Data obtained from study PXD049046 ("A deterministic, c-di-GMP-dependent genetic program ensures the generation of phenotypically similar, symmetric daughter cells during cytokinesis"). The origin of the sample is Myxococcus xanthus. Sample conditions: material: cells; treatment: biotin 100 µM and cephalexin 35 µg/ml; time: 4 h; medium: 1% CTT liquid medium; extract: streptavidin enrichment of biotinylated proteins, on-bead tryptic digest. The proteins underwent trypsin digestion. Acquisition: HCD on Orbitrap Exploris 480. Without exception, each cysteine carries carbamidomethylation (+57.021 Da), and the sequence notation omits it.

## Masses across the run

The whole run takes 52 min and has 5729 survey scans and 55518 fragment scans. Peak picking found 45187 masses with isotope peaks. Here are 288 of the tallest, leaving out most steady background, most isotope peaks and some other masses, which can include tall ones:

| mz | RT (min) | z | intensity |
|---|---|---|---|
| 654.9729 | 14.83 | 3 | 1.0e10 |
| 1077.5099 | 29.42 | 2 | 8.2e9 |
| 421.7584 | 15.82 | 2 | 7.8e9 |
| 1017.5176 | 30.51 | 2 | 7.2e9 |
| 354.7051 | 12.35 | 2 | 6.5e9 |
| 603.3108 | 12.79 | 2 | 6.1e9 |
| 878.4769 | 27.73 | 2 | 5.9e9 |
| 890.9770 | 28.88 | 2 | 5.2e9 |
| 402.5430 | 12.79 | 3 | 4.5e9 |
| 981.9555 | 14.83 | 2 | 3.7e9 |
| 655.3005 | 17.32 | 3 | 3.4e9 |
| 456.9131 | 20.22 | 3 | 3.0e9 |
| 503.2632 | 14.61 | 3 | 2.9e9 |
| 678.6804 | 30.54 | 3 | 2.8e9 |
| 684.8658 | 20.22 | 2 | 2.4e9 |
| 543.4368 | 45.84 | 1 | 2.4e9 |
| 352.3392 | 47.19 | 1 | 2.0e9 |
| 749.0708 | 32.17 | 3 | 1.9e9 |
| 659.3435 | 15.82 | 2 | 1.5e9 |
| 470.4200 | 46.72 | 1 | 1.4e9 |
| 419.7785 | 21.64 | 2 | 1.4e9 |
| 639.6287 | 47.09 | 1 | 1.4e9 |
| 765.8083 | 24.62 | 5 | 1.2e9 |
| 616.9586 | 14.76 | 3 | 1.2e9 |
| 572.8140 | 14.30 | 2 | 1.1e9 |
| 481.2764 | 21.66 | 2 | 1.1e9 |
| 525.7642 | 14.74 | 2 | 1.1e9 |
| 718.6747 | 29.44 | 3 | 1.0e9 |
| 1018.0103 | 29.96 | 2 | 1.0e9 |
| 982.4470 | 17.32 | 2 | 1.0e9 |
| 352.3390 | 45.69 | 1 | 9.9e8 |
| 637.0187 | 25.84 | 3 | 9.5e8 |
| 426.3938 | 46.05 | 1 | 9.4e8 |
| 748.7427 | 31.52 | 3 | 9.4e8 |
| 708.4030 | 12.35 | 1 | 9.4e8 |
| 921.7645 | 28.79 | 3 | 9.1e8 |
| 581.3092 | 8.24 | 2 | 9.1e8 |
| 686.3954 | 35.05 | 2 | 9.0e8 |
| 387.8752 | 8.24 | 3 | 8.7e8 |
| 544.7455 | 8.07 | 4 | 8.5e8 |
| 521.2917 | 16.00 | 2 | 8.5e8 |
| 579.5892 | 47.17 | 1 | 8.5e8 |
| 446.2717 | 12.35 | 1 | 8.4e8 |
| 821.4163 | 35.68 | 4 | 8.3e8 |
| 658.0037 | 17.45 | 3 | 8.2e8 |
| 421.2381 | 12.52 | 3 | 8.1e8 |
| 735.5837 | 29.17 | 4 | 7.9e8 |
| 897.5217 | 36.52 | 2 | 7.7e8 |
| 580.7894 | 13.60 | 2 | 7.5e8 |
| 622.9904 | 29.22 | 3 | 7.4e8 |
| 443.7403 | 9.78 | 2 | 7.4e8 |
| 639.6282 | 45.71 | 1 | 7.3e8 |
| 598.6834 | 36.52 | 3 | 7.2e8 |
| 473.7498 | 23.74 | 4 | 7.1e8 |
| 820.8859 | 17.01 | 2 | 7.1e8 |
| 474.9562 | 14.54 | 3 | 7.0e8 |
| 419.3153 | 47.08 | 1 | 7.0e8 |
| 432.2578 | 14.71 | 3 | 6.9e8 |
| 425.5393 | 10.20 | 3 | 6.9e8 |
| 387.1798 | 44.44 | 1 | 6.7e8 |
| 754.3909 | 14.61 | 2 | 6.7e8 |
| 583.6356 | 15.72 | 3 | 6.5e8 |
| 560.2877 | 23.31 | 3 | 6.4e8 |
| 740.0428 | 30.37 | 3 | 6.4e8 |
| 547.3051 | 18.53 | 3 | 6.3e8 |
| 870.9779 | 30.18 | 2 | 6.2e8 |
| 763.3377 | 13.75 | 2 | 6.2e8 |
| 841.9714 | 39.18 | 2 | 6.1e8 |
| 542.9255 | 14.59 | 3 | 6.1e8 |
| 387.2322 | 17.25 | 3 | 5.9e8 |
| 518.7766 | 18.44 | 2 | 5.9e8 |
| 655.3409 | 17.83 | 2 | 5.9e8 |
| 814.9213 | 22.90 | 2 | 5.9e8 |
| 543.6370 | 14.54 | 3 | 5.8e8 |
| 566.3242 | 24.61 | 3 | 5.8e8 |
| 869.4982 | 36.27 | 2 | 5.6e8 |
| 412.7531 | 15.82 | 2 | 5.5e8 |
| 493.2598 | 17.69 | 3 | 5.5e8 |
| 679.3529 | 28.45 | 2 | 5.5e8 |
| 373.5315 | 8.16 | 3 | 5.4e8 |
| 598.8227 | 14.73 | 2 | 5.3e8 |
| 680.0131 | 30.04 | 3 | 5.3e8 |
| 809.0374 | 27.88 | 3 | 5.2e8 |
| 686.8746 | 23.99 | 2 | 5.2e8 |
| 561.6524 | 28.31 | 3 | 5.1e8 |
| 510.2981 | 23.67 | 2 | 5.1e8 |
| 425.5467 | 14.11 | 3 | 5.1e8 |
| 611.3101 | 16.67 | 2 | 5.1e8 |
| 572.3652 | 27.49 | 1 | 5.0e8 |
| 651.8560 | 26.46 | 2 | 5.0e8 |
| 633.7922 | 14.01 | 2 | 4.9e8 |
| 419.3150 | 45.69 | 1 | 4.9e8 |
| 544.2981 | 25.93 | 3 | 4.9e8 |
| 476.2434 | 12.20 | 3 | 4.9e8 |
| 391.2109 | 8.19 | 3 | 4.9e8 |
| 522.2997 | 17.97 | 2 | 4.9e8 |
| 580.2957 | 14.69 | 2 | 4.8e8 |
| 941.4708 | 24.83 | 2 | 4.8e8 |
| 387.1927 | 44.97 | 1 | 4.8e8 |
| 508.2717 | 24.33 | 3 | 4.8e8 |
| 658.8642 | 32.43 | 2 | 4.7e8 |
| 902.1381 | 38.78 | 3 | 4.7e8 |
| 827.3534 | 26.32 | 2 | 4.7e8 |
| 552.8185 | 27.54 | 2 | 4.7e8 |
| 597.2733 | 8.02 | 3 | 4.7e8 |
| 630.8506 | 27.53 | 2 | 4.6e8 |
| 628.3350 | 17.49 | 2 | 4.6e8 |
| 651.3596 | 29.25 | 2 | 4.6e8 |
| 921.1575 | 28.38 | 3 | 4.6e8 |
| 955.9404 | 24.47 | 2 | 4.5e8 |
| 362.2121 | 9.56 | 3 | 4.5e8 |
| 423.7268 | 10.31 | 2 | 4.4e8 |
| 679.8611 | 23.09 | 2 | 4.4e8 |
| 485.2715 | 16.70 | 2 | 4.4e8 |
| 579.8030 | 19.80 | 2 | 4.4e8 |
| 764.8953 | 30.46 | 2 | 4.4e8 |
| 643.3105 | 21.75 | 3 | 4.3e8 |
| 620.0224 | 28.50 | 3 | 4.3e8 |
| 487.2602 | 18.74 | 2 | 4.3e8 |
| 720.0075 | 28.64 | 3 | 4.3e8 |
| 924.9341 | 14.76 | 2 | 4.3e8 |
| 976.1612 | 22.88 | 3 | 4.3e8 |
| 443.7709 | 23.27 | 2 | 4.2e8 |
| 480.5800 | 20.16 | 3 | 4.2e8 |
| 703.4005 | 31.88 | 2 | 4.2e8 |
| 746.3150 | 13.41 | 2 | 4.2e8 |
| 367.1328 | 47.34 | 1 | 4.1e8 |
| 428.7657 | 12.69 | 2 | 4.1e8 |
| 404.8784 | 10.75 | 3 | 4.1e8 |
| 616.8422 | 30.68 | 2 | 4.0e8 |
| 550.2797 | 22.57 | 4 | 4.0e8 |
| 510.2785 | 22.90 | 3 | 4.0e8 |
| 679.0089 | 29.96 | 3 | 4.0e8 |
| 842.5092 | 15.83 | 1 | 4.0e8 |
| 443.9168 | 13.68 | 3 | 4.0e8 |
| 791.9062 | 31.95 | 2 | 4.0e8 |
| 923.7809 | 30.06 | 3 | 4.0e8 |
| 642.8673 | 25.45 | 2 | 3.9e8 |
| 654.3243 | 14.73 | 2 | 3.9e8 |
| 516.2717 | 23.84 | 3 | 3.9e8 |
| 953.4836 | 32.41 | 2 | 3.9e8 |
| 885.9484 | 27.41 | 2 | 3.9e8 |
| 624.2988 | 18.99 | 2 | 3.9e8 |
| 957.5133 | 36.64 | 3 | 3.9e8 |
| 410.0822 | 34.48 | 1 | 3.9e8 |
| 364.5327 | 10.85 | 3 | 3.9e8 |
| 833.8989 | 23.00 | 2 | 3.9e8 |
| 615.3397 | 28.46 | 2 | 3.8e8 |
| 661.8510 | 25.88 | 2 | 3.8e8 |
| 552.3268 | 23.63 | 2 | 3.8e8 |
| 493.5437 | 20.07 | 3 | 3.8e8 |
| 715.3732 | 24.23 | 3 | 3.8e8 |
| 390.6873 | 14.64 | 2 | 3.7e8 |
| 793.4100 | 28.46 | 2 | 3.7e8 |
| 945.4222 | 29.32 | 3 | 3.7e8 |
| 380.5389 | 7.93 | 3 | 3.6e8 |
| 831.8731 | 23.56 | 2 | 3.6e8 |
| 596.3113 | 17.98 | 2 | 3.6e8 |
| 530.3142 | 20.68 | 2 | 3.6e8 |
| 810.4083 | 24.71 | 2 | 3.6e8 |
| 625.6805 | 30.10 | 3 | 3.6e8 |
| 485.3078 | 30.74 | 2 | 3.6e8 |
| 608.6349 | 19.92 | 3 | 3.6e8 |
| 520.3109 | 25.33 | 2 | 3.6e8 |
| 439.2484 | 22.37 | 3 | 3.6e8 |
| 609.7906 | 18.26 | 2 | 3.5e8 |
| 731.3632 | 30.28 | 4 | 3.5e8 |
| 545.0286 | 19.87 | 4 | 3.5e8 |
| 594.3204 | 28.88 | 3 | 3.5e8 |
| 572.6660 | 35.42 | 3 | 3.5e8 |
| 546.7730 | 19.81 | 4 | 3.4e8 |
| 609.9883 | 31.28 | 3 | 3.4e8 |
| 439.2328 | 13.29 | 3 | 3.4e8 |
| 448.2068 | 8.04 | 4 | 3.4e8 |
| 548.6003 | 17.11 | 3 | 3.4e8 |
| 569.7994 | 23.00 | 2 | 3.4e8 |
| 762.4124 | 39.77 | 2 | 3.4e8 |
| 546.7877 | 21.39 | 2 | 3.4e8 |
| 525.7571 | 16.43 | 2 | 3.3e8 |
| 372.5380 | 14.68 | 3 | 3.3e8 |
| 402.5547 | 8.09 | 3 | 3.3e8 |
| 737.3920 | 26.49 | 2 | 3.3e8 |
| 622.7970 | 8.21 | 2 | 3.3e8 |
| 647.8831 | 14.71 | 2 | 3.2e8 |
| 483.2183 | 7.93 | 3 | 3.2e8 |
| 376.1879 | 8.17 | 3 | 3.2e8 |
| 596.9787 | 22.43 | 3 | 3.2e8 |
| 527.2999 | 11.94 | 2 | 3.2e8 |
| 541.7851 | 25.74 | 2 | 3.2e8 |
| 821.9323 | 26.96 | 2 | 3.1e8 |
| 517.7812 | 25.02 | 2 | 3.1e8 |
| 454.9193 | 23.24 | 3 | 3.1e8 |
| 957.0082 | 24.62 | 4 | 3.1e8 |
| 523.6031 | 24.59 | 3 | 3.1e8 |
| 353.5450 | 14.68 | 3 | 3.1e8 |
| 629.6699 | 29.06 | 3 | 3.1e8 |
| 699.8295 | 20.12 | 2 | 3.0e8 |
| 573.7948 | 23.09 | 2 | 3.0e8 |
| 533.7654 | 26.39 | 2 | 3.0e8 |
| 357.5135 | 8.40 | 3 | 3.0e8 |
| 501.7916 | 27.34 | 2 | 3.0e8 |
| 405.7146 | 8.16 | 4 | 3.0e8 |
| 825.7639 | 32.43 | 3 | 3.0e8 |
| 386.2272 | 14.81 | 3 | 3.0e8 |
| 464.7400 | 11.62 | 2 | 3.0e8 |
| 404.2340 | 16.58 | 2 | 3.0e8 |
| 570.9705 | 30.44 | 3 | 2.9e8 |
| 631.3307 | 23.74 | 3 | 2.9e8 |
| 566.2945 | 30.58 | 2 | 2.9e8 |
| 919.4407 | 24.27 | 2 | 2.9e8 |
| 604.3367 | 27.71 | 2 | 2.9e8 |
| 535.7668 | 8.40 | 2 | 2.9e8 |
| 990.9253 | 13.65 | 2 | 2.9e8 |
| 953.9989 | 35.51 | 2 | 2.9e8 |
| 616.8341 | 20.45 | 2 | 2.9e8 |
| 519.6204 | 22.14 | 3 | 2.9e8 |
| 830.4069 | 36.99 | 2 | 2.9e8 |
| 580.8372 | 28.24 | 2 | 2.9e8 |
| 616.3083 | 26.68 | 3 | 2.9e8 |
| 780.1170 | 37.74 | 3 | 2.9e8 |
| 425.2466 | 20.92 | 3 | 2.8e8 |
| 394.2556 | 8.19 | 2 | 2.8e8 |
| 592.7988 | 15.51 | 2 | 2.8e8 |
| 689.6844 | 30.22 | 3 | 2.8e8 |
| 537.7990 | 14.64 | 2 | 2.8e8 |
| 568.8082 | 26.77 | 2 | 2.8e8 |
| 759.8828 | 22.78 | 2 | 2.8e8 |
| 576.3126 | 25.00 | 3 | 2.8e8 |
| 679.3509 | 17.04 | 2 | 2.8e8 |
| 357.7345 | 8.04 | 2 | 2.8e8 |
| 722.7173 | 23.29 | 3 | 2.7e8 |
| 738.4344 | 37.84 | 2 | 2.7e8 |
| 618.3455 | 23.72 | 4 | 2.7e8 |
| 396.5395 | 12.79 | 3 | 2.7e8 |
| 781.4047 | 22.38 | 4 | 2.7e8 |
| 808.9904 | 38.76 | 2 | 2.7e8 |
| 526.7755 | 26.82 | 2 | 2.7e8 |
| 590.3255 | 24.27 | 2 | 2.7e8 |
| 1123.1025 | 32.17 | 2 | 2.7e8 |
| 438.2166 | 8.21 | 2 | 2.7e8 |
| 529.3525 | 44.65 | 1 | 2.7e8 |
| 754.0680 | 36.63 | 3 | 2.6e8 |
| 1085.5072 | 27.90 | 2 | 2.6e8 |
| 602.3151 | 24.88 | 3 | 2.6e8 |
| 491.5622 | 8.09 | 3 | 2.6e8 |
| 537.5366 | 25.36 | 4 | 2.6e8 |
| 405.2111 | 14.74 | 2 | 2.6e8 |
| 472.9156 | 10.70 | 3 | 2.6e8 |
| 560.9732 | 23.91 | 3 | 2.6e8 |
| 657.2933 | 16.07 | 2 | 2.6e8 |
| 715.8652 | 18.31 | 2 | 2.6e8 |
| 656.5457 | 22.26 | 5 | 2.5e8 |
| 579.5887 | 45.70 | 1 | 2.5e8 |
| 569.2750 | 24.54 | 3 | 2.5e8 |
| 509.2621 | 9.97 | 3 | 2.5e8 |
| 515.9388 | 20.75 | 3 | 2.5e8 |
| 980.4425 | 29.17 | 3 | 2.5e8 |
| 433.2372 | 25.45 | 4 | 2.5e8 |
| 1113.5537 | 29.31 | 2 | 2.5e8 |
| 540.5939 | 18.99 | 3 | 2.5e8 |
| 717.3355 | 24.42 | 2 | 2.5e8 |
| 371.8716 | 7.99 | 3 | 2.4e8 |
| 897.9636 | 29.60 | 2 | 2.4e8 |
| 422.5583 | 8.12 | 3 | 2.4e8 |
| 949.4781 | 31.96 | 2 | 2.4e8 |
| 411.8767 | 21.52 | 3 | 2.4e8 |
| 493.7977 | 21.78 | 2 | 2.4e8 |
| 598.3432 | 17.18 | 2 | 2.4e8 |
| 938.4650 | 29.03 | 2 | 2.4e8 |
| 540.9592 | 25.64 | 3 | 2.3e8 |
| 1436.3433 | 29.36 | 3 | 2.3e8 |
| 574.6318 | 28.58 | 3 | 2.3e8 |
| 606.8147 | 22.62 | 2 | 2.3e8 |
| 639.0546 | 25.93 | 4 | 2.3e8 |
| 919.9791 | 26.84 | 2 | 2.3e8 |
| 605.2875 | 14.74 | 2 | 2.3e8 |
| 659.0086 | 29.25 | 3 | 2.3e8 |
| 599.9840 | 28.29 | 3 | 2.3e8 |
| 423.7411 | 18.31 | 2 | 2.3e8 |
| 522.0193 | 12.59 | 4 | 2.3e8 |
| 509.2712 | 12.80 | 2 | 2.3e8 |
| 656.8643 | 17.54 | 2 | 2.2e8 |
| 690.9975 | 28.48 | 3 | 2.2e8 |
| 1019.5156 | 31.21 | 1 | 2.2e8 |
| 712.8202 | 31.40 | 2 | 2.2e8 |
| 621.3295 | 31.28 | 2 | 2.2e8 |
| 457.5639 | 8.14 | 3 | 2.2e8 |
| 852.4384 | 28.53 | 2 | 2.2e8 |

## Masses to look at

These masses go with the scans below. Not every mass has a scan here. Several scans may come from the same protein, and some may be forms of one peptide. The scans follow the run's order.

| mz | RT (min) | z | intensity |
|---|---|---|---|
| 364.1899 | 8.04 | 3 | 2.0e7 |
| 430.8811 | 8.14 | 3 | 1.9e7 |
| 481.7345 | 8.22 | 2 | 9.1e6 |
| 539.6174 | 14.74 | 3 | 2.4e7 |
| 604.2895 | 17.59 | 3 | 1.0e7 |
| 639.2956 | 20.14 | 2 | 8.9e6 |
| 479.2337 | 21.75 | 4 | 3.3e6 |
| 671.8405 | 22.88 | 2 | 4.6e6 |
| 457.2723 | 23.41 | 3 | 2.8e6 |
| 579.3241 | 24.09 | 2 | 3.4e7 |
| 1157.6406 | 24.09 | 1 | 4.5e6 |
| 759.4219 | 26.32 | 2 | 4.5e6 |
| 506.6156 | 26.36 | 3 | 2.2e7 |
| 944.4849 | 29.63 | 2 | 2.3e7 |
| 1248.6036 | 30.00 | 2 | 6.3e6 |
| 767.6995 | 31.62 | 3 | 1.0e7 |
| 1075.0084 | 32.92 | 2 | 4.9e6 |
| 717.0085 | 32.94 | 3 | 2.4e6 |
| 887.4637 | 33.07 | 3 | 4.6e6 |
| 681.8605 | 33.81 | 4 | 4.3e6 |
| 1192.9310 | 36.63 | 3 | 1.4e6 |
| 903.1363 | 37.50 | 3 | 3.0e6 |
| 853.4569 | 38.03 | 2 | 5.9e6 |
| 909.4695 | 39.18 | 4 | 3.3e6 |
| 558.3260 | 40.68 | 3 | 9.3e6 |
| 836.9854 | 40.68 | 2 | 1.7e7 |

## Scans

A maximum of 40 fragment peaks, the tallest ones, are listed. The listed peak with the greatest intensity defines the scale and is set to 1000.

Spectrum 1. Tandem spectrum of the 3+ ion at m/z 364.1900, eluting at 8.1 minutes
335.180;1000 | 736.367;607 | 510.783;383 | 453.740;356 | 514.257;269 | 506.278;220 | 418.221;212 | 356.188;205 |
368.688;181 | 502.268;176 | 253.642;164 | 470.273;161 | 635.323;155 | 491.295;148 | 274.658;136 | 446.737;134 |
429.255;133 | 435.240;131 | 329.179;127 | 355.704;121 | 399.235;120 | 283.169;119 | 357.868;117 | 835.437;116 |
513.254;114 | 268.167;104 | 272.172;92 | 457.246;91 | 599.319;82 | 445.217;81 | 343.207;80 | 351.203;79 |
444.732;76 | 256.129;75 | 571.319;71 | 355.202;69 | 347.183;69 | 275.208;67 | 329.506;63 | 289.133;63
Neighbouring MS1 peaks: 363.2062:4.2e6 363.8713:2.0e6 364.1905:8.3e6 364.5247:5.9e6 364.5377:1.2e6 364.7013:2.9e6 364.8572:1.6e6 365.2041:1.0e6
Ions assigned: 275.208 is y2, 435.240 is y3, 506.278 is y4, 253.642 is y4++, 635.323 is y5, 736.367 is y6, 368.688 is y6++, 835.437 is y7, 418.221 is y7++, 453.740 is y8++, 502.268 is y9++, 335.180 is y9+++, 256.129 is b3, 355.202 is b4, 444.732 is y8-H2O++, 268.167 is int(PAV)
Peptide: SPAVTEACKK, confident, 99%
From: Fumarate hydratase class I (fumB, Q1D7K8)

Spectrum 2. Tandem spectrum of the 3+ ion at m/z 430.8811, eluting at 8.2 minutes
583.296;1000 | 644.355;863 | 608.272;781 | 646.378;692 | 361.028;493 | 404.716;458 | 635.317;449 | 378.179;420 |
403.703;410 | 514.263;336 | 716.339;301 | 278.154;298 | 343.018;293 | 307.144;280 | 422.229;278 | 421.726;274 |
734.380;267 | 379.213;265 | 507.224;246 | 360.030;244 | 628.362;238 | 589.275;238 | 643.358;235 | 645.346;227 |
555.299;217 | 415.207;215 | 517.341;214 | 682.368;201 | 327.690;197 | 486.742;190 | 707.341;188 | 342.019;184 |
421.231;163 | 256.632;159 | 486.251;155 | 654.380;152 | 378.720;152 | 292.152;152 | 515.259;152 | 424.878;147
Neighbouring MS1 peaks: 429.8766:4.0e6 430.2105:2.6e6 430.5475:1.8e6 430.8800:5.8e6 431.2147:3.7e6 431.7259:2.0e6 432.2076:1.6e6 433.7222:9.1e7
Ions assigned: 307.144 is y2, 378.179 is y3, 507.224 is y4, 608.272 is y5, 707.341 is y6, 415.207 is b4, 256.632 is b5++, 583.296 is b6, 292.152 is b6++, 682.368 is b7, 555.299 is a6, 424.878 is prec-NH3+++
Peptide: GNRSPAVTEACK with an M+1 precursor, confident, 99%
From: Fumarate hydratase class I (fumB, Q1D7K8)

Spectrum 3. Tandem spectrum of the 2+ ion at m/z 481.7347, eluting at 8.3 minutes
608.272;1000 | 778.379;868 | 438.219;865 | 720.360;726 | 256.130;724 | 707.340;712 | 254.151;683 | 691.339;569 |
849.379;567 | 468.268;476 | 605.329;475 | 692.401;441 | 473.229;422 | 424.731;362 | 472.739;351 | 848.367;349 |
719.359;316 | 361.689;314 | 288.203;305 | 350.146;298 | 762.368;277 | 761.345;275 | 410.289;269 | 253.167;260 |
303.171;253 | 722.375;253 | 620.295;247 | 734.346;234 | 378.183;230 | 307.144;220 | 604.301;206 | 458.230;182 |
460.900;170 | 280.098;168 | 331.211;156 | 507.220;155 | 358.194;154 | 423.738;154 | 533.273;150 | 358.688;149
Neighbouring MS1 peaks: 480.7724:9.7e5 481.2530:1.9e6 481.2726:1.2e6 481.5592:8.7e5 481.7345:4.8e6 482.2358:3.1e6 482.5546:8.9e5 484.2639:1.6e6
Relative to scan 1, this peptide measures about 128.09 Da lighter. Recurring here: that scan's b3. Shifted by that mass: scan 1's y3 to 307.144 (y2 here), y4 to 378.183 (y3 here), y5 to 507.220 (y4 here), y6 to 608.272 (y5 here), y7 to 707.340 (y6 here).
Ions assigned: 307.144 is y2, 378.183 is y3, 507.220 is y4, 608.272 is y5, 707.340 is y6, 778.379 is y7, 438.219 is y8++, 256.130 is b3, 761.345 is y7-NH3
Peptide: SPAVTEACK, confident, 99%
From: Fumarate hydratase class I (fumB, Q1D7K8)

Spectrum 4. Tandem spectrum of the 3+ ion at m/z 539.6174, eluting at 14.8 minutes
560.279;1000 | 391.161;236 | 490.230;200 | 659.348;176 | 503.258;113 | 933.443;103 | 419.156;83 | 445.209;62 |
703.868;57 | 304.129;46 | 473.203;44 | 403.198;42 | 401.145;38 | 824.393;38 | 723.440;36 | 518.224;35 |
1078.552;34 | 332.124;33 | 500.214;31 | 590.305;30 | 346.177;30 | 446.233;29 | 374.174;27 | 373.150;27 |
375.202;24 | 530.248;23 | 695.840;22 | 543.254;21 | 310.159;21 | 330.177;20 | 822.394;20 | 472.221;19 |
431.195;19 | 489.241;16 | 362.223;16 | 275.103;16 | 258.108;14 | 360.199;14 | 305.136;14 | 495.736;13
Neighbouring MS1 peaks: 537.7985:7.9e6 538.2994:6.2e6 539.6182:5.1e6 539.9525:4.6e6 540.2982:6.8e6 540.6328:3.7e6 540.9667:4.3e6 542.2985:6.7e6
Ions assigned: 360.199 is y4, 489.241 is y5, 824.393 is y8, 695.840 is y13++, 472.221 is y5-NH3
Peptide: LLSKDHVSTFEAGGR, fairly confident, 90%
From: Fumarate hydratase class I (fumB, Q1D7K8)

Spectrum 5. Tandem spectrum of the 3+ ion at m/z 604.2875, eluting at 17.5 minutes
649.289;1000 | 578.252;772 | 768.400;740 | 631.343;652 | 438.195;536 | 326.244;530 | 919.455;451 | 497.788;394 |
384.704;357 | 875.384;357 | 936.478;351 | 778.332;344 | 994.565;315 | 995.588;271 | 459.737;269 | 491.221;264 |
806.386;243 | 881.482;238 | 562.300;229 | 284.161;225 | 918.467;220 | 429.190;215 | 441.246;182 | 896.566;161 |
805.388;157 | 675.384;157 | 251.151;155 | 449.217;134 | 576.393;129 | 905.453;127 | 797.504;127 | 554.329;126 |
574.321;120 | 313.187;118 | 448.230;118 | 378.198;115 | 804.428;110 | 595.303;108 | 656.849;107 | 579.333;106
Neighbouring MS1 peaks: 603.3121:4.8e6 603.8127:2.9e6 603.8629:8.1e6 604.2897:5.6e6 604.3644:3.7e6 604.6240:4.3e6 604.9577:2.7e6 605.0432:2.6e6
Ions assigned: 491.221 is y4, 578.252 is y5, 649.289 is y6, 778.332 is y7, 875.384 is y8, 438.195 is y8++, 936.478 is b8, 429.190 is y8-H2O++, 448.230 is b4-H2O, 449.217 is b4-NH3, 562.300 is b5-NH3, 675.384 is b6-NH3, 804.428 is b7-NH3, 918.467 is b8-H2O, 919.455 is b8-NH3, 459.737 is b8-H2O++, 251.151 is int(HI)
Peptide: QLSHILEDPEASSNDR, fairly confident, 90%
From: Fumarate hydratase class I (fumB, Q1D7K8)
Apparently also in the isolation window: VILLHGPVGSSK (2+), giving 326.244 is b3, 378.198 is y4, 574.321 is y6, 631.343 is y7, 768.400 is y8, 881.482 is y9, 994.565 is y10

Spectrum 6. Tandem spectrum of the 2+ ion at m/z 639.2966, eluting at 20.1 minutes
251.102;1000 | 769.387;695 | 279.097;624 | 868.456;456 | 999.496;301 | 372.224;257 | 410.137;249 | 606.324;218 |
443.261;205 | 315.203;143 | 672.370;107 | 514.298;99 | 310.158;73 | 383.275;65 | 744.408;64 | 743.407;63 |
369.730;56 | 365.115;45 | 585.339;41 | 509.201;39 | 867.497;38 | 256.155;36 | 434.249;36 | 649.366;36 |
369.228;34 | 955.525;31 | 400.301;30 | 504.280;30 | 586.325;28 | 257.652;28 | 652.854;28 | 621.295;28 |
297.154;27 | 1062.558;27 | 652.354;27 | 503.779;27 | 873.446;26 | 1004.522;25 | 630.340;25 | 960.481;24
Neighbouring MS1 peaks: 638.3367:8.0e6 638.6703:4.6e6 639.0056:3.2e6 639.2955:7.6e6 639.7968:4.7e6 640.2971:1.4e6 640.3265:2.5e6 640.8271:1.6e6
Ions assigned: 315.203 is y3, 372.224 is y4, 443.261 is y5, 606.324 is y6, 769.387 is y7, 868.456 is y8, 999.496 is y9, 279.097 is b2, 410.137 is b3, 509.201 is b4, 251.102 is a2, 297.154 is int(AGPA)
Peptide: DYMVYYAGPAK, confident, 99%
From: Fumarate hydratase class I (fumB, Q1D7K8)

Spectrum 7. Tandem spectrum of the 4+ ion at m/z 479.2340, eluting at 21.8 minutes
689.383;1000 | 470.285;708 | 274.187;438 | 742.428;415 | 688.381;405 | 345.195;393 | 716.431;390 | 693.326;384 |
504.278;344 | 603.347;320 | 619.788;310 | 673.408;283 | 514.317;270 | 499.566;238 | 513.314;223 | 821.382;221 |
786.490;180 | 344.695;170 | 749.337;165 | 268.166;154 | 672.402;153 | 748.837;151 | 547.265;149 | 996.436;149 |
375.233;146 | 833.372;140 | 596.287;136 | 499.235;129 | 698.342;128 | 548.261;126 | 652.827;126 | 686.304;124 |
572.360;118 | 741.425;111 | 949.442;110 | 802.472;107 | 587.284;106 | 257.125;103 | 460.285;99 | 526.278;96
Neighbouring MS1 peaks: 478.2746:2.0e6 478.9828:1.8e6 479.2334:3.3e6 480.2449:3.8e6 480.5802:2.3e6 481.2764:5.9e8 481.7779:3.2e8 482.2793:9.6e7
Ions assigned: 274.187 is y2, 526.278 is y4, 686.304 is y5, 833.372 is y6, 996.436 is y7, 619.788 is y10++, 693.326 is y11++, 821.382 is y14++, 748.837 is y12-NH3++, 257.125 is int(GAQ), 749.337 is y12-NH3++ isotope
Peptide: TGIGAQFGGKYFCHDVR with an M+1 precursor, confident, 99%
From: Fumarate hydratase class I (fumB, Q1D7K8)

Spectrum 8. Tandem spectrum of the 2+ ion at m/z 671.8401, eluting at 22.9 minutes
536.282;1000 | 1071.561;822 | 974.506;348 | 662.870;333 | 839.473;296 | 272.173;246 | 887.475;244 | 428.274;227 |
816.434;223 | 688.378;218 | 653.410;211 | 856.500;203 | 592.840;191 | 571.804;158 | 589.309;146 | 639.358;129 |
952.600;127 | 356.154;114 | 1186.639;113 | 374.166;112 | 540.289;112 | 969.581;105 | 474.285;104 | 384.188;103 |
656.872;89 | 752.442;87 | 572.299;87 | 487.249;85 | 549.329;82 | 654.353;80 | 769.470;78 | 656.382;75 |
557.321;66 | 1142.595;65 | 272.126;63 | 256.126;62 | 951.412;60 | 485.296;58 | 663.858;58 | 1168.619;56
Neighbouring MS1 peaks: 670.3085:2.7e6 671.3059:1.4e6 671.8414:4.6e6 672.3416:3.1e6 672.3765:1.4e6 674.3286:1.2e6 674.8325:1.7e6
Ions assigned: 474.285 is y3, 589.309 is y4, 688.378 is y5, 816.434 is y6, 887.475 is y7, 974.506 is y8, 1071.561 is y9, 536.282 is y9++, 1142.595 is y10, 571.804 is y10++, 272.126 is b3, 384.188 is int(PSAQ)
Peptide: EAAPSAQVDWLR, confident, 99%
From: Short-chain dehydrogenase (BHS09_04425, A0AAE6FWJ3)

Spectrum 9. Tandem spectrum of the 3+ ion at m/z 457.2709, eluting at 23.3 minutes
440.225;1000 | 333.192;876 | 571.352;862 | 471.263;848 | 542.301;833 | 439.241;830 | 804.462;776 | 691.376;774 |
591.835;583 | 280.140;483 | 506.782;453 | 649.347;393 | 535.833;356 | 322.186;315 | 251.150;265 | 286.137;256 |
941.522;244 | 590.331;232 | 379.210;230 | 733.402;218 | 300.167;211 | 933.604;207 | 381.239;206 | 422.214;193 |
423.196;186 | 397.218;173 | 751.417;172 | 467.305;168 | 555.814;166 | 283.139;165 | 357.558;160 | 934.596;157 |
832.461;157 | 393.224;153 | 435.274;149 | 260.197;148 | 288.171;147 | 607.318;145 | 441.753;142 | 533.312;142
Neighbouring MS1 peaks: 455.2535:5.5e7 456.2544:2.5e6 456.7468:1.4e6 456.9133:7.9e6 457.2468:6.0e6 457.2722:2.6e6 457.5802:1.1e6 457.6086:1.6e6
Ions assigned: 260.197 is y2, 933.604 is y8, 467.305 is y8++, 535.833 is y9++, 357.558 is y9+++, 571.352 is y10++, 381.239 is y10+++, 555.814 is b10++
Peptide: DIAHLLRPGHLK, fairly confident, 90%
From: Fumarate hydratase class I (fumB, Q1D7K8)
Apparently also in the isolation window: ADVAAHITGTVWK (3+), giving 333.192 is y2, 533.312 is y4, 590.331 is y5, 691.376 is y6, 804.462 is y7, 941.522 is y8

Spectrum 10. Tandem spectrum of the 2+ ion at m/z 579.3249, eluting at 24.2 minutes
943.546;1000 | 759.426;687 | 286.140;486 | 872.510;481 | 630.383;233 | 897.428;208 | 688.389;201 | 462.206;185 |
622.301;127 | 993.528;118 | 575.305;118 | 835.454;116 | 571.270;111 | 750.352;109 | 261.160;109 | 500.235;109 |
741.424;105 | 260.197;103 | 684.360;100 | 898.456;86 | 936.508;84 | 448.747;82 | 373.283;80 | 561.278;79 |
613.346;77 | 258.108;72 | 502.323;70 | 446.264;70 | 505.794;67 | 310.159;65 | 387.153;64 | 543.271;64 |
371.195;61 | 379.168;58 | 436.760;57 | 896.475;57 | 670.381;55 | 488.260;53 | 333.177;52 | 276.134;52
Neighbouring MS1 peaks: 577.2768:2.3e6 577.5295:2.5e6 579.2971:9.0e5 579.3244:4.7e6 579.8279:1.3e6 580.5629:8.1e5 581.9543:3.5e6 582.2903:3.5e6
Ions assigned: 260.197 is y2, 373.283 is y3, 502.323 is y4, 630.383 is y5, 759.426 is y6, 872.510 is y7, 436.760 is y7++, 943.546 is y8, 286.140 is b3, 898.456 is b8, 993.528 is b9-H2O, 258.108 is int(EQ), 371.195 is int(LEQ), 387.153 is int(EQE), 500.235 is int(LEQE)
Peptide: DVALEQEILK, confident, 99%
From: Fumarate hydratase class I (fumB, Q1D7K8)

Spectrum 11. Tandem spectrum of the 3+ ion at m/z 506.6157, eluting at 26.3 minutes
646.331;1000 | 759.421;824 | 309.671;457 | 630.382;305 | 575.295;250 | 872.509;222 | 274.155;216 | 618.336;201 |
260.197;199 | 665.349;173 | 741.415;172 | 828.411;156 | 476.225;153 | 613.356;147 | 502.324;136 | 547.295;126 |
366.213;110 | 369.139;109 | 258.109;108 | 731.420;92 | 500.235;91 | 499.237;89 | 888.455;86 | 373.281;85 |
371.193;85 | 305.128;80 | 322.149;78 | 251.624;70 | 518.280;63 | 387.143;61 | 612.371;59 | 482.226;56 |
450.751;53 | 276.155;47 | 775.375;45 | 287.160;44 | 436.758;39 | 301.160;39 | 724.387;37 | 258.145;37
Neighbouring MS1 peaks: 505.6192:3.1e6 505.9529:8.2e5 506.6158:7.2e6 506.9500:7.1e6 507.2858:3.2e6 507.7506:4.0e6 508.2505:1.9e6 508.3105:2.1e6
Compared with scan 10, the neutral mass is about 360.19 Da heavier. Recurring here: scan 10's y2, y3, y4, y5, y7 and y7++. Moved by the same mass: that scan's b3 to 646.331 (b6 here).
Ions assigned: 260.197 is y2, 373.281 is y3, 502.324 is y4, 630.382 is y5, 872.509 is y7, 436.758 is y7++, 476.225 is b4, 575.295 is b5, 646.331 is b6, 759.421 is b7, 888.455 is b8, 612.371 is y5-H2O, 613.356 is y5-NH3, 547.295 is a5, 618.336 is a6, 731.420 is a7, 258.109 is int(EQ), 371.193 is int(LEQ), 500.235 is int(LEQE)
Peptide: GFRDVALEQEILK, confident, 99%
From: Fumarate hydratase class I (fumB, Q1D7K8)

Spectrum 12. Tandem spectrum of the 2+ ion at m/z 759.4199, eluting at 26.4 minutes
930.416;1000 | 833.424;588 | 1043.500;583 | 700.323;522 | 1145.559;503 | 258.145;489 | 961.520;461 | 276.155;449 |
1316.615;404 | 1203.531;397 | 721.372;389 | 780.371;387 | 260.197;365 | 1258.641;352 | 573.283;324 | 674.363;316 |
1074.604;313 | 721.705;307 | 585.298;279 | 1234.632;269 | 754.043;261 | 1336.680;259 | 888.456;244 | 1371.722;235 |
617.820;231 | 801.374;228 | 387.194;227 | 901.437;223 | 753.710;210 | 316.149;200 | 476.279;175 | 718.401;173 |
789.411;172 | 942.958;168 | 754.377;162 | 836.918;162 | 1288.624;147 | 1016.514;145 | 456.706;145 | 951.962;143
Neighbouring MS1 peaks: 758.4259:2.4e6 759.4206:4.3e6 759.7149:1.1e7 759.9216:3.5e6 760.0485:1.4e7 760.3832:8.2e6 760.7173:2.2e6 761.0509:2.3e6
Ions assigned: 260.197 is y2, 888.456 is b8, 1016.514 is b9, 1145.559 is b10, 573.283 is b10++, 1258.641 is b11, 1371.722 is b12
Peptide: GFRDVALEQEILK, fairly confident, 90%
From: Fumarate hydratase class I (fumB, Q1D7K8)
Apparently also in the isolation window: DRDVVDTELCLKDLETVEK (3+), giving 276.155 is y2, 585.298 is b5, 700.323 is b6, 718.401 is y6, 801.374 is b7, 833.424 is y7, 930.416 is b8, 961.520 is y8, 1043.500 is b9, 1074.604 is y9, 1203.531 is b10, 1234.632 is y10, 1316.615 is b11

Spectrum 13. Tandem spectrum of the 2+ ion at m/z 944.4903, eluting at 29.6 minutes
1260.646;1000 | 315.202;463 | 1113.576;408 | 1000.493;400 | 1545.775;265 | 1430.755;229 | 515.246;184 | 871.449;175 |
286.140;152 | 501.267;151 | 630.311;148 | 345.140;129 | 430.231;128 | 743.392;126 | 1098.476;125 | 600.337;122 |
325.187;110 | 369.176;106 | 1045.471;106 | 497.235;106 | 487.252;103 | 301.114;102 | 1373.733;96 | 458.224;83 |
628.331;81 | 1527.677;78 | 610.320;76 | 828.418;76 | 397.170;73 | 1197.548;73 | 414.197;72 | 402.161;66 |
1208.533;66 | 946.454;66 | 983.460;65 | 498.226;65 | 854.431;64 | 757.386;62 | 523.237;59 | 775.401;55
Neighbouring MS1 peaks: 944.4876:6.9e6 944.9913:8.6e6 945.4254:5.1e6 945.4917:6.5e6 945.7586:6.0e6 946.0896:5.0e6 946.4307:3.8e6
Ions assigned: 315.202 is y3, 430.231 is y4, 501.267 is y5, 630.311 is y6, 743.392 is y7, 871.449 is y8, 1000.493 is y9, 1113.576 is y10, 1260.646 is y11, 1373.733 is y12, 1430.755 is y13, 1545.775 is y14, 458.224 is b4, 515.246 is b5, 628.331 is b6, 775.401 is b7, 854.431 is y8-NH3, 983.460 is y9-NH3, 828.418 is y15-H2O++, 325.187 is b3-H2O, 497.235 is b5-H2O, 498.226 is b5-NH3, 610.320 is b6-H2O, 757.386 is b7-H2O, 487.252 is a5, 600.337 is a6, 286.140 is int(DGI), 301.114 is int(QDG), 345.140 is int(TQD), 402.161 is int(TQDG), 414.197 is int(QDGI)
Peptide: ITQDGIFLEQLEADPAK, confident, 99%
From: Fumarate hydratase class I (fumB, Q1D7K8)
Apparently also in the isolation window: LYGHSSASGANYVSNEVDCLTDFEAK (3+), giving 1045.471 is b11, 1098.476 is y9, 1197.548 is y10, 1208.533 is b12

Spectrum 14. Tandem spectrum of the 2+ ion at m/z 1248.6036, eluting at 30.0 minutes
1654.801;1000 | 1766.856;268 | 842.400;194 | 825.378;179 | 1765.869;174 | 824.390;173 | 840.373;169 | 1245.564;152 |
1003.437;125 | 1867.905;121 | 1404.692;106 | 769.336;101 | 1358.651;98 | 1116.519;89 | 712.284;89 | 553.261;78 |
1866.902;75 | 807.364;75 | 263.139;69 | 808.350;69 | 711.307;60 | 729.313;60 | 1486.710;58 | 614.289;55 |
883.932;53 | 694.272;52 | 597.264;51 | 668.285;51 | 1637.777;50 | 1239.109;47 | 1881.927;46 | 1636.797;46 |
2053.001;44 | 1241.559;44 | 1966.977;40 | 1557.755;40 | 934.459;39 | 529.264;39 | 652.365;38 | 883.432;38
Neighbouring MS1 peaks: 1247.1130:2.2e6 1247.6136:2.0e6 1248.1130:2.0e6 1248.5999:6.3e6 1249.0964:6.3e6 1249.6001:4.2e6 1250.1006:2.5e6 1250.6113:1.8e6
Ions assigned: 553.261 is y5, 668.285 is y6, 769.336 is y7, 840.373 is y8, 1003.437 is y9, 1116.519 is y10, 1245.564 is y11, 1358.651 is y12, 1486.710 is y13, 1557.755 is y14, 1654.801 is y15, 1881.927 is y17, 2053.001 is y19, 729.313 is b7, 842.400 is b8, 1636.797 is y15-H2O, 1637.777 is y15-NH3, 597.264 is b6-H2O, 711.307 is b7-H2O, 712.284 is b7-NH3, 824.390 is b8-H2O, 825.378 is b8-NH3, 652.365 is int(PAQIEL)
Peptide: EVNTGNNLPAQIELYATDGDAYK, confident, 99%
From: Fumarate hydratase class I (fumB, Q1D7K8)

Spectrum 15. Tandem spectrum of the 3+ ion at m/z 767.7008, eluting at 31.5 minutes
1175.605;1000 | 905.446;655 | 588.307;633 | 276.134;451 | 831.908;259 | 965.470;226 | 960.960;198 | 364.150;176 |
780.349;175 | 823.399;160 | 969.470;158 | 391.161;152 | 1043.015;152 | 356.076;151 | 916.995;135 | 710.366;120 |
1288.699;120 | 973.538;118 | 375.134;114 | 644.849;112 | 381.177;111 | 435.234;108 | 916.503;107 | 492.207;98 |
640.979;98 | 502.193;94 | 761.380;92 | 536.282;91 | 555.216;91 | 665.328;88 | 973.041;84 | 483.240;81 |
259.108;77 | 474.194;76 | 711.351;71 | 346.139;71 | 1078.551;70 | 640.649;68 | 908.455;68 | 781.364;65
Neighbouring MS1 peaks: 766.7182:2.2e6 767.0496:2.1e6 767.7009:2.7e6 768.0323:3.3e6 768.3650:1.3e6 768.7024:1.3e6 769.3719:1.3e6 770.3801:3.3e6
Ions assigned: 435.234 is y3, 536.282 is y4, 665.328 is y5, 780.349 is y6, 908.455 is y7, 965.470 is y8, 483.240 is y8++, 1078.551 is y9, 1175.605 is y10, 588.307 is y10++, 1288.699 is y11, 644.849 is y11++, 710.366 is y12++, 831.908 is y14++, 905.446 is y15++, 969.470 is y16++, 1043.015 is y17++, 364.150 is b3, 492.207 is b4, 761.380 is b13++, 823.399 is y14-NH3++, 960.960 is y16-NH3++, 346.139 is b3-H2O, 474.194 is b4-H2O, 276.134 is int(FQ), 375.134 is int(QDM), 391.161 is int(DFQ)
Peptide: TDFQFQDMLPLGKDETPYR, confident, 99%
From: Fumarate hydratase class I (fumB, Q1D7K8)

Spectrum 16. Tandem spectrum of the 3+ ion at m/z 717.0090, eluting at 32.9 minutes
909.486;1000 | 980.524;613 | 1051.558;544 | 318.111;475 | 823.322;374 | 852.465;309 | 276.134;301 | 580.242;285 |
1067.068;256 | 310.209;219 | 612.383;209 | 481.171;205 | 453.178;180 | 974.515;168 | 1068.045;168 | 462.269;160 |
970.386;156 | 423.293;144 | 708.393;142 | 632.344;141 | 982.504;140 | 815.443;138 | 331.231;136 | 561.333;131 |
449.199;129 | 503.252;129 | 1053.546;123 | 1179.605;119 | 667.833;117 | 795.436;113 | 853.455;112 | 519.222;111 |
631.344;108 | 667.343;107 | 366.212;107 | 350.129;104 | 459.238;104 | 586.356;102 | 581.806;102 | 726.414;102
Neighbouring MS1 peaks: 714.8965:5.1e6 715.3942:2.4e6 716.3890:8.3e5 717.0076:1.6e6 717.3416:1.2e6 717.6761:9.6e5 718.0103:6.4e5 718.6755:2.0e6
Ions assigned: 331.231 is y3, 462.269 is y4, 561.333 is y5, 708.393 is y6, 795.436 is y7, 852.465 is y8, 909.486 is y9, 980.524 is y10, 1051.558 is y11, 1179.605 is y12, 318.111 is b3, 481.171 is b4, 580.242 is b5, 823.322 is b7, 970.386 is b8, 581.806 is y12-NH3++, 453.178 is a4, 276.134 is int(QF), 350.129 is int(DAY), 449.199 is int(DAYV)
Peptide: MDAYVDQFQAAGGSFVMLAK, confident, 99%
From: Fumarate hydratase class I (fumB, Q1D7K8)

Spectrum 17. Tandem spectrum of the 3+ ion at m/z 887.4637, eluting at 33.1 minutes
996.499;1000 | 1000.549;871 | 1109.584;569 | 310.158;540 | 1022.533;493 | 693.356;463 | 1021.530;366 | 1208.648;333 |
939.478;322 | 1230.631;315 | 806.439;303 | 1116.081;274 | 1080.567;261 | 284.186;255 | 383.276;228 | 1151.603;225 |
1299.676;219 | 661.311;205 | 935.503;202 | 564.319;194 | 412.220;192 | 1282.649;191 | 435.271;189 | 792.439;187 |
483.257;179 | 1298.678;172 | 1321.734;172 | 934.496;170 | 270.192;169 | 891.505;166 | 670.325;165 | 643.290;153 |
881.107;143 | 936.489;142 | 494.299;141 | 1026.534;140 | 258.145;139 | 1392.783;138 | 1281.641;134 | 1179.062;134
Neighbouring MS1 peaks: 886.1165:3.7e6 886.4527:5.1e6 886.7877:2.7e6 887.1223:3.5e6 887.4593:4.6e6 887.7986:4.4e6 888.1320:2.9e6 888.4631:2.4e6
Ions assigned: 494.299 is y4, 939.478 is y9, 996.499 is y10, 1109.584 is y11, 1208.648 is y12, 1321.734 is y13, 1392.783 is y14, 1000.549 is y19++, 1080.567 is y20++, 1116.081 is y21++, 1151.603 is y22++, 1230.631 is y24++, 258.145 is b3, 670.325 is b13++, 412.220 is b5-H2O, 483.257 is b6-H2O, 643.290 is b7-H2O, 435.271 is int(HLAI)
Peptide: SLGTAACPPYHLAIVIGGTSAEYALK, confident, 99%
From: Fumarate hydratase class I (fumB, Q1D7K8)

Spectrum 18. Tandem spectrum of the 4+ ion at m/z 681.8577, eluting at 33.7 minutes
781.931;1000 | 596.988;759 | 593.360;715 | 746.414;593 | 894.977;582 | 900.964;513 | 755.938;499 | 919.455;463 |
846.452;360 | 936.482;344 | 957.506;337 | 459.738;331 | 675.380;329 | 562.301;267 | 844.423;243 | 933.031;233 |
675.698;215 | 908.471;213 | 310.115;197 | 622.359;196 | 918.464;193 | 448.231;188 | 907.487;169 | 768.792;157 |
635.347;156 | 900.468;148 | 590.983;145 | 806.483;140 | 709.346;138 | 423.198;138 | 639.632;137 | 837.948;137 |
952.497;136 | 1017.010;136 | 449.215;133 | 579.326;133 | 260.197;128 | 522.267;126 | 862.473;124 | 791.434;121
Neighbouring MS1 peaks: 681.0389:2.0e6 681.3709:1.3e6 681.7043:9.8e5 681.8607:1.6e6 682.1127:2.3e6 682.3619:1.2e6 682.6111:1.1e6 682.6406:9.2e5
Ions assigned: 260.197 is y2, 746.414 is y13++, 781.931 is y14++, 846.452 is y15++, 894.977 is y16++, 596.988 is y16+++, 952.497 is y17++, 1017.010 is y18++, 579.326 is b5, 936.482 is b8, 593.360 is y10-H2O++, 837.948 is y15-NH3++, 448.231 is b4-H2O, 449.215 is b4-NH3, 562.301 is b5-NH3, 675.380 is b6-NH3, 918.464 is b8-H2O, 919.455 is b8-NH3, 459.738 is b8-H2O++
Peptide: QLSHILEDPEASSNDRFVALELLK, fairly confident, 90%
From: Fumarate hydratase class I (fumB, Q1D7K8)
Apparently also in the isolation window: DGHLVLVGAPEKPLDVRPFSLIPTR (4+), giving 310.115 is b3, 423.198 is b4, 522.267 is b5, 862.473 is b9

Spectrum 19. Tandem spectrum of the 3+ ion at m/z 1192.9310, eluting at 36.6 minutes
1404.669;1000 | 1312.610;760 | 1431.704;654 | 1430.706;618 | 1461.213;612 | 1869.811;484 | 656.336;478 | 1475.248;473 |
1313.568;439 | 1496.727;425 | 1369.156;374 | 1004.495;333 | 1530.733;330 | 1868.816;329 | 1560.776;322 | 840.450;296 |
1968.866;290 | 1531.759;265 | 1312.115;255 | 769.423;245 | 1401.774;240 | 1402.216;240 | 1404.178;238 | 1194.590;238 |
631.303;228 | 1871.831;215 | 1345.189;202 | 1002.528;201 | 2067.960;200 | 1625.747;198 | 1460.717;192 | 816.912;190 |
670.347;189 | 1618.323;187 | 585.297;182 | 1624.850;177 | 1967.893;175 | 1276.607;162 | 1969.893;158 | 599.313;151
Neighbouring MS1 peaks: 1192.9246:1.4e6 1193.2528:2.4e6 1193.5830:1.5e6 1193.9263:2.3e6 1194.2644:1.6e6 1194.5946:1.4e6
Ions assigned: -
Peptide: none found

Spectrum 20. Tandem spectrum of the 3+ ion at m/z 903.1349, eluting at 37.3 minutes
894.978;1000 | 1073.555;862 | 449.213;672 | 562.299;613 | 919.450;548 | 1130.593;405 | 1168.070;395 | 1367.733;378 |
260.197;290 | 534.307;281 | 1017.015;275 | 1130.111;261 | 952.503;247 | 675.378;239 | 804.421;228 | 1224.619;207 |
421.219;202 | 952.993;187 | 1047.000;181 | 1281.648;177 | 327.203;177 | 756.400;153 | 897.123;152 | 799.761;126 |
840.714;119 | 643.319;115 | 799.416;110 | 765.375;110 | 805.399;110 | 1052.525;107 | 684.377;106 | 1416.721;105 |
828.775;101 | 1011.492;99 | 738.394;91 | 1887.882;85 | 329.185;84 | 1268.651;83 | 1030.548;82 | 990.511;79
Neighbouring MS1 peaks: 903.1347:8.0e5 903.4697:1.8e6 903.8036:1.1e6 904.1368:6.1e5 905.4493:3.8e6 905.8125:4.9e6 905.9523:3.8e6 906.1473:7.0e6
Against scan 18, the neutral mass is about 17.02 Da lighter. Recurring here: scan 18's y2, y16++, y17++ and y18++. Moved by the same mass: scan 18's b5 to 562.299, b8 to 919.450.
Ions assigned: 260.197 is y2, 894.978 is y16++, 952.503 is y17++, 1017.015 is y18++, 1073.555 is y19++, 1130.111 is y20++, 799.416 is y21+++, 449.213 is b4, 562.299 is b5, 675.378 is b6, 804.421 is b7, 919.450 is b8, 1011.492 is b18++, 1047.000 is b19++, 1168.070 is b21++, 1224.619 is b22++, 329.185 is b6-H2O++, 643.319 is b12-H2O++, 421.219 is a4, 534.307 is a5, 897.123 is prec-H2O+++
Peptide: (-17.03)-QLSHILEDPEASSNDRFVALELLK, fairly confident, 90%
From: Fumarate hydratase class I (fumB, Q1D7K8)

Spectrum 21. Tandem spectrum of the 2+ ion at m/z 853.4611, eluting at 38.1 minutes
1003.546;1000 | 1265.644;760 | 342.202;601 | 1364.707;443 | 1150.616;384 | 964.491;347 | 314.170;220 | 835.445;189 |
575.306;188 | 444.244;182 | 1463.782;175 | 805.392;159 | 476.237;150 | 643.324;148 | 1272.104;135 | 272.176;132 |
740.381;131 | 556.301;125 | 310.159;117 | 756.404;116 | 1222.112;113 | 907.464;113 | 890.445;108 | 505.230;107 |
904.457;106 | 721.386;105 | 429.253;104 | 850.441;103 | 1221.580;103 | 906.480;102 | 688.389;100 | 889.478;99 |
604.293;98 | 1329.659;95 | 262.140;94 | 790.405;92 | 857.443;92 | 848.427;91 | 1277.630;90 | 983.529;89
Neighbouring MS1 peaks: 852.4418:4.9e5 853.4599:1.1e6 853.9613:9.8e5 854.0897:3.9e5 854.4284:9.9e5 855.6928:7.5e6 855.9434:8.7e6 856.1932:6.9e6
Ions assigned: 262.140 is y2, 476.237 is y4, 575.306 is y5, 688.389 is y6, 835.445 is y7, 1003.546 is y9, 1150.616 is y10, 1265.644 is y11, 1364.707 is y12, 1463.782 is y13, 342.202 is b3, 556.301 is b5, 889.478 is y8-NH3, 314.170 is int(VVD), 429.253 is int(PAFI)
Peptide: IEVVDFPAFIVVDDK, fairly confident, 90%
From: Fumarate hydratase class I (fumB, Q1D7K8)

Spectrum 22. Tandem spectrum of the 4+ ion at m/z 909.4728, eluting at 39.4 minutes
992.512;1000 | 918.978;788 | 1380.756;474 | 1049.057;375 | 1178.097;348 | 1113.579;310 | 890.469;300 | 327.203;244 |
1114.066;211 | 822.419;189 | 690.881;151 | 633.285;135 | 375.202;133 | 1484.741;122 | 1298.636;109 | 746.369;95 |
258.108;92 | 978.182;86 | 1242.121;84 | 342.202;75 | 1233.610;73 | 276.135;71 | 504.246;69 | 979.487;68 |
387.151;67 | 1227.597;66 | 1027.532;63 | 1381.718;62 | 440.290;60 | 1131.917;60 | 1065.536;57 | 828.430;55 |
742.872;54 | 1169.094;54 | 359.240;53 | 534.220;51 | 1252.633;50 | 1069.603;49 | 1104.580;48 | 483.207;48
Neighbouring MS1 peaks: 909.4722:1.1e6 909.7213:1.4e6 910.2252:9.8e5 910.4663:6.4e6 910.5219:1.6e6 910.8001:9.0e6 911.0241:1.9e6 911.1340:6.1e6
Ions assigned: 1252.633 is y21++, 1065.536 is y27+++, 342.202 is b3
Peptide: IEVVDFPAFIVVDDKGNDFFANINKPSAAKK(+226.08), doubtful, 10% or IEVVDFPAFIVVDDKGNDFFANINK(+226.08)PSAAKK, doubtful, 10% or IEVVDFPAFIVVDDKGNDFFANINKPSAAK(+226.08)K, doubtful, 10%
The site of the modification is ambiguous.
From: Fumarate hydratase class I (fumB, Q1D7K8), if the peptide is right

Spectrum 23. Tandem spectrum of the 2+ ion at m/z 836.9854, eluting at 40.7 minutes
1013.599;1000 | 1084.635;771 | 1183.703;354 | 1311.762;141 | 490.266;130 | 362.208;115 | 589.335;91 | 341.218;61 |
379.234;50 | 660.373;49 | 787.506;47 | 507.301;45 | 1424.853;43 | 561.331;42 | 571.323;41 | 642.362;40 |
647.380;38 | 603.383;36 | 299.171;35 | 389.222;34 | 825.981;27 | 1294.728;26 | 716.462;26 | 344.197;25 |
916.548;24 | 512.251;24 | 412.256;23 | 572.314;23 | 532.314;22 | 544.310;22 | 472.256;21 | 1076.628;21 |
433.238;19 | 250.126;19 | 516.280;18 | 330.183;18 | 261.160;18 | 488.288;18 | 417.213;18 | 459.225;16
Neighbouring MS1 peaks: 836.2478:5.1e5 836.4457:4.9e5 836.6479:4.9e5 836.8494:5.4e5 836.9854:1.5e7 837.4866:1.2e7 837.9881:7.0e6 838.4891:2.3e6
Ions assigned: 603.383 is y5, 716.462 is y6, 787.506 is y7, 916.548 is y8, 1013.599 is y9, 507.301 is y9++, 1084.635 is y10, 1183.703 is y11, 1311.762 is y12, 1424.853 is y13, 362.208 is b3, 490.266 is b4, 589.335 is b5, 660.373 is b6, 1294.728 is y12-NH3, 647.380 is y12-H2O++, 344.197 is b3-H2O, 472.256 is b4-H2O, 571.323 is b5-H2O, 572.314 is b5-NH3, 642.362 is b6-H2O, 261.160 is int(FL), 299.171 is int(QVA), 341.218 is int(LQV), 412.256 is int(LQVA), 488.288 is int(FLQV)
Peptide: TFLQVAPEALTLLTR, confident, 99%
From: Fumarate hydratase class I (fumB, Q1D7K8)

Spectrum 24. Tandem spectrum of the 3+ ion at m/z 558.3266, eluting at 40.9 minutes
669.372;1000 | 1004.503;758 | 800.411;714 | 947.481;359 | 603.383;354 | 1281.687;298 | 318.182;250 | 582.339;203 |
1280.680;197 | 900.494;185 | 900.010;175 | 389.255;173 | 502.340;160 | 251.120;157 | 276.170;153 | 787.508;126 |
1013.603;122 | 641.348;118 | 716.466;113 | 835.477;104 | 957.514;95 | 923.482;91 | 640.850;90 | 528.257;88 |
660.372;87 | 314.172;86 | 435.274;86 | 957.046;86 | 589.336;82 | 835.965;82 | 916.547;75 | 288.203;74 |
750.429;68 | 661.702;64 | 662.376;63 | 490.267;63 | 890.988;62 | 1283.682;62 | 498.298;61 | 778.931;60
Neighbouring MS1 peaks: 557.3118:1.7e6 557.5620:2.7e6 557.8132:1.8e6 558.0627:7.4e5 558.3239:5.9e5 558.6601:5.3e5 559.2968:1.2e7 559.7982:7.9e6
The same neutral mass as scan 23, in a different charge state and at about the same time. Recurring here: scan 23's b4, b5, b6, y5, y6, y7, y8 and y9.
Ions assigned: 276.170 is y2, 389.255 is y3, 502.340 is y4, 603.383 is y5, 716.466 is y6, 787.508 is y7, 916.547 is y8, 1013.603 is y9, 490.267 is b4, 589.336 is b5, 660.372 is b6, 957.514 is b9, 498.298 is y9-H2O++, 314.172 is int(EAL)
Peptide: TFLQVAPEALTLLTR, confident, 99%
From: Fumarate hydratase class I (fumB, Q1D7K8)
Apparently also in the isolation window: LGFMSFFIR (2+), giving 288.203 is y2, 318.182 is b3, 435.274 is y3, 582.339 is y4, 669.372 is y5, 800.411 is y6, 947.481 is y7, 1004.503 is y8

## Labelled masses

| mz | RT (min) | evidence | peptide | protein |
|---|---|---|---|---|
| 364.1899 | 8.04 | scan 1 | SPAVTEACKK | fumB |
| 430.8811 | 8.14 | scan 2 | GNRSPAVTEACK with an M+1 precursor | fumB |
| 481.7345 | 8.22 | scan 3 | SPAVTEACK | fumB |
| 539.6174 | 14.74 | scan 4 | LLSKDHVSTFEAGGR | fumB |
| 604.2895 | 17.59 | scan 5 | QLSHILEDPEASSNDR | fumB |
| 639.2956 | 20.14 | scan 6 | DYMVYYAGPAK | fumB |
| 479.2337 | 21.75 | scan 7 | TGIGAQFGGKYFCHDVR with an M+1 precursor | fumB |
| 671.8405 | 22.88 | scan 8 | EAAPSAQVDWLR | Short-chain dehydrogenase (A0AAE6FWJ3) |
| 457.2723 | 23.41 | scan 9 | DIAHLLRPGHLK | fumB |
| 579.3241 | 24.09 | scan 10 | DVALEQEILK | fumB |
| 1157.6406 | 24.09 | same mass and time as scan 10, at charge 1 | DVALEQEILK | fumB |
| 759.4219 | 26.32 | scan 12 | GFRDVALEQEILK | fumB |
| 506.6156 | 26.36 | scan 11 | GFRDVALEQEILK | fumB |
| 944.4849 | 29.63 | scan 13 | ITQDGIFLEQLEADPAK | fumB |
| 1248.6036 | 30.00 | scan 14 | EVNTGNNLPAQIELYATDGDAYK | fumB |
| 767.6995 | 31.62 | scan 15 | TDFQFQDMLPLGKDETPYR | fumB |
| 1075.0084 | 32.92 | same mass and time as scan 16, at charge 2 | MDAYVDQFQAAGGSFVMLAK | fumB |
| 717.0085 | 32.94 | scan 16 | MDAYVDQFQAAGGSFVMLAK | fumB |
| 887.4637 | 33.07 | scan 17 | SLGTAACPPYHLAIVIGGTSAEYALK | fumB |
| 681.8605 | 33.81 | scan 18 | QLSHILEDPEASSNDRFVALELLK | fumB |
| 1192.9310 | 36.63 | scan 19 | unknown | - |
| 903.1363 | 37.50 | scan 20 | (-17.03)-QLSHILEDPEASSNDRFVALELLK | fumB |
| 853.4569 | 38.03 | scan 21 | IEVVDFPAFIVVDDK | fumB |
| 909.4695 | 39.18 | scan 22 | IEVVDFPAFIVVDDKGNDFFANINKPSAAKK(+226.08) (only a guess) | fumB, if the peptide is right |
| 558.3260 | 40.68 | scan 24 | TFLQVAPEALTLLTR | fumB |
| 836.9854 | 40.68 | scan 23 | TFLQVAPEALTLLTR | fumB |

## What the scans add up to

- Scans 1, 2, 3, 4, 5, 6, 7, 9, 10, 11, 12, 13, 14, 15, 16, 17, 18, 20, 21, 23 and 24: 18 peptides of Fumarate hydratase class I (fumB, Q1D7K8). These scans cover residues 26-74, 79-114, 179-201, 240-265, 288-300, 305-321, 350-366, 438-448, 466-498 and 538-552 of its 569 residues. Scan 22 may belong here too.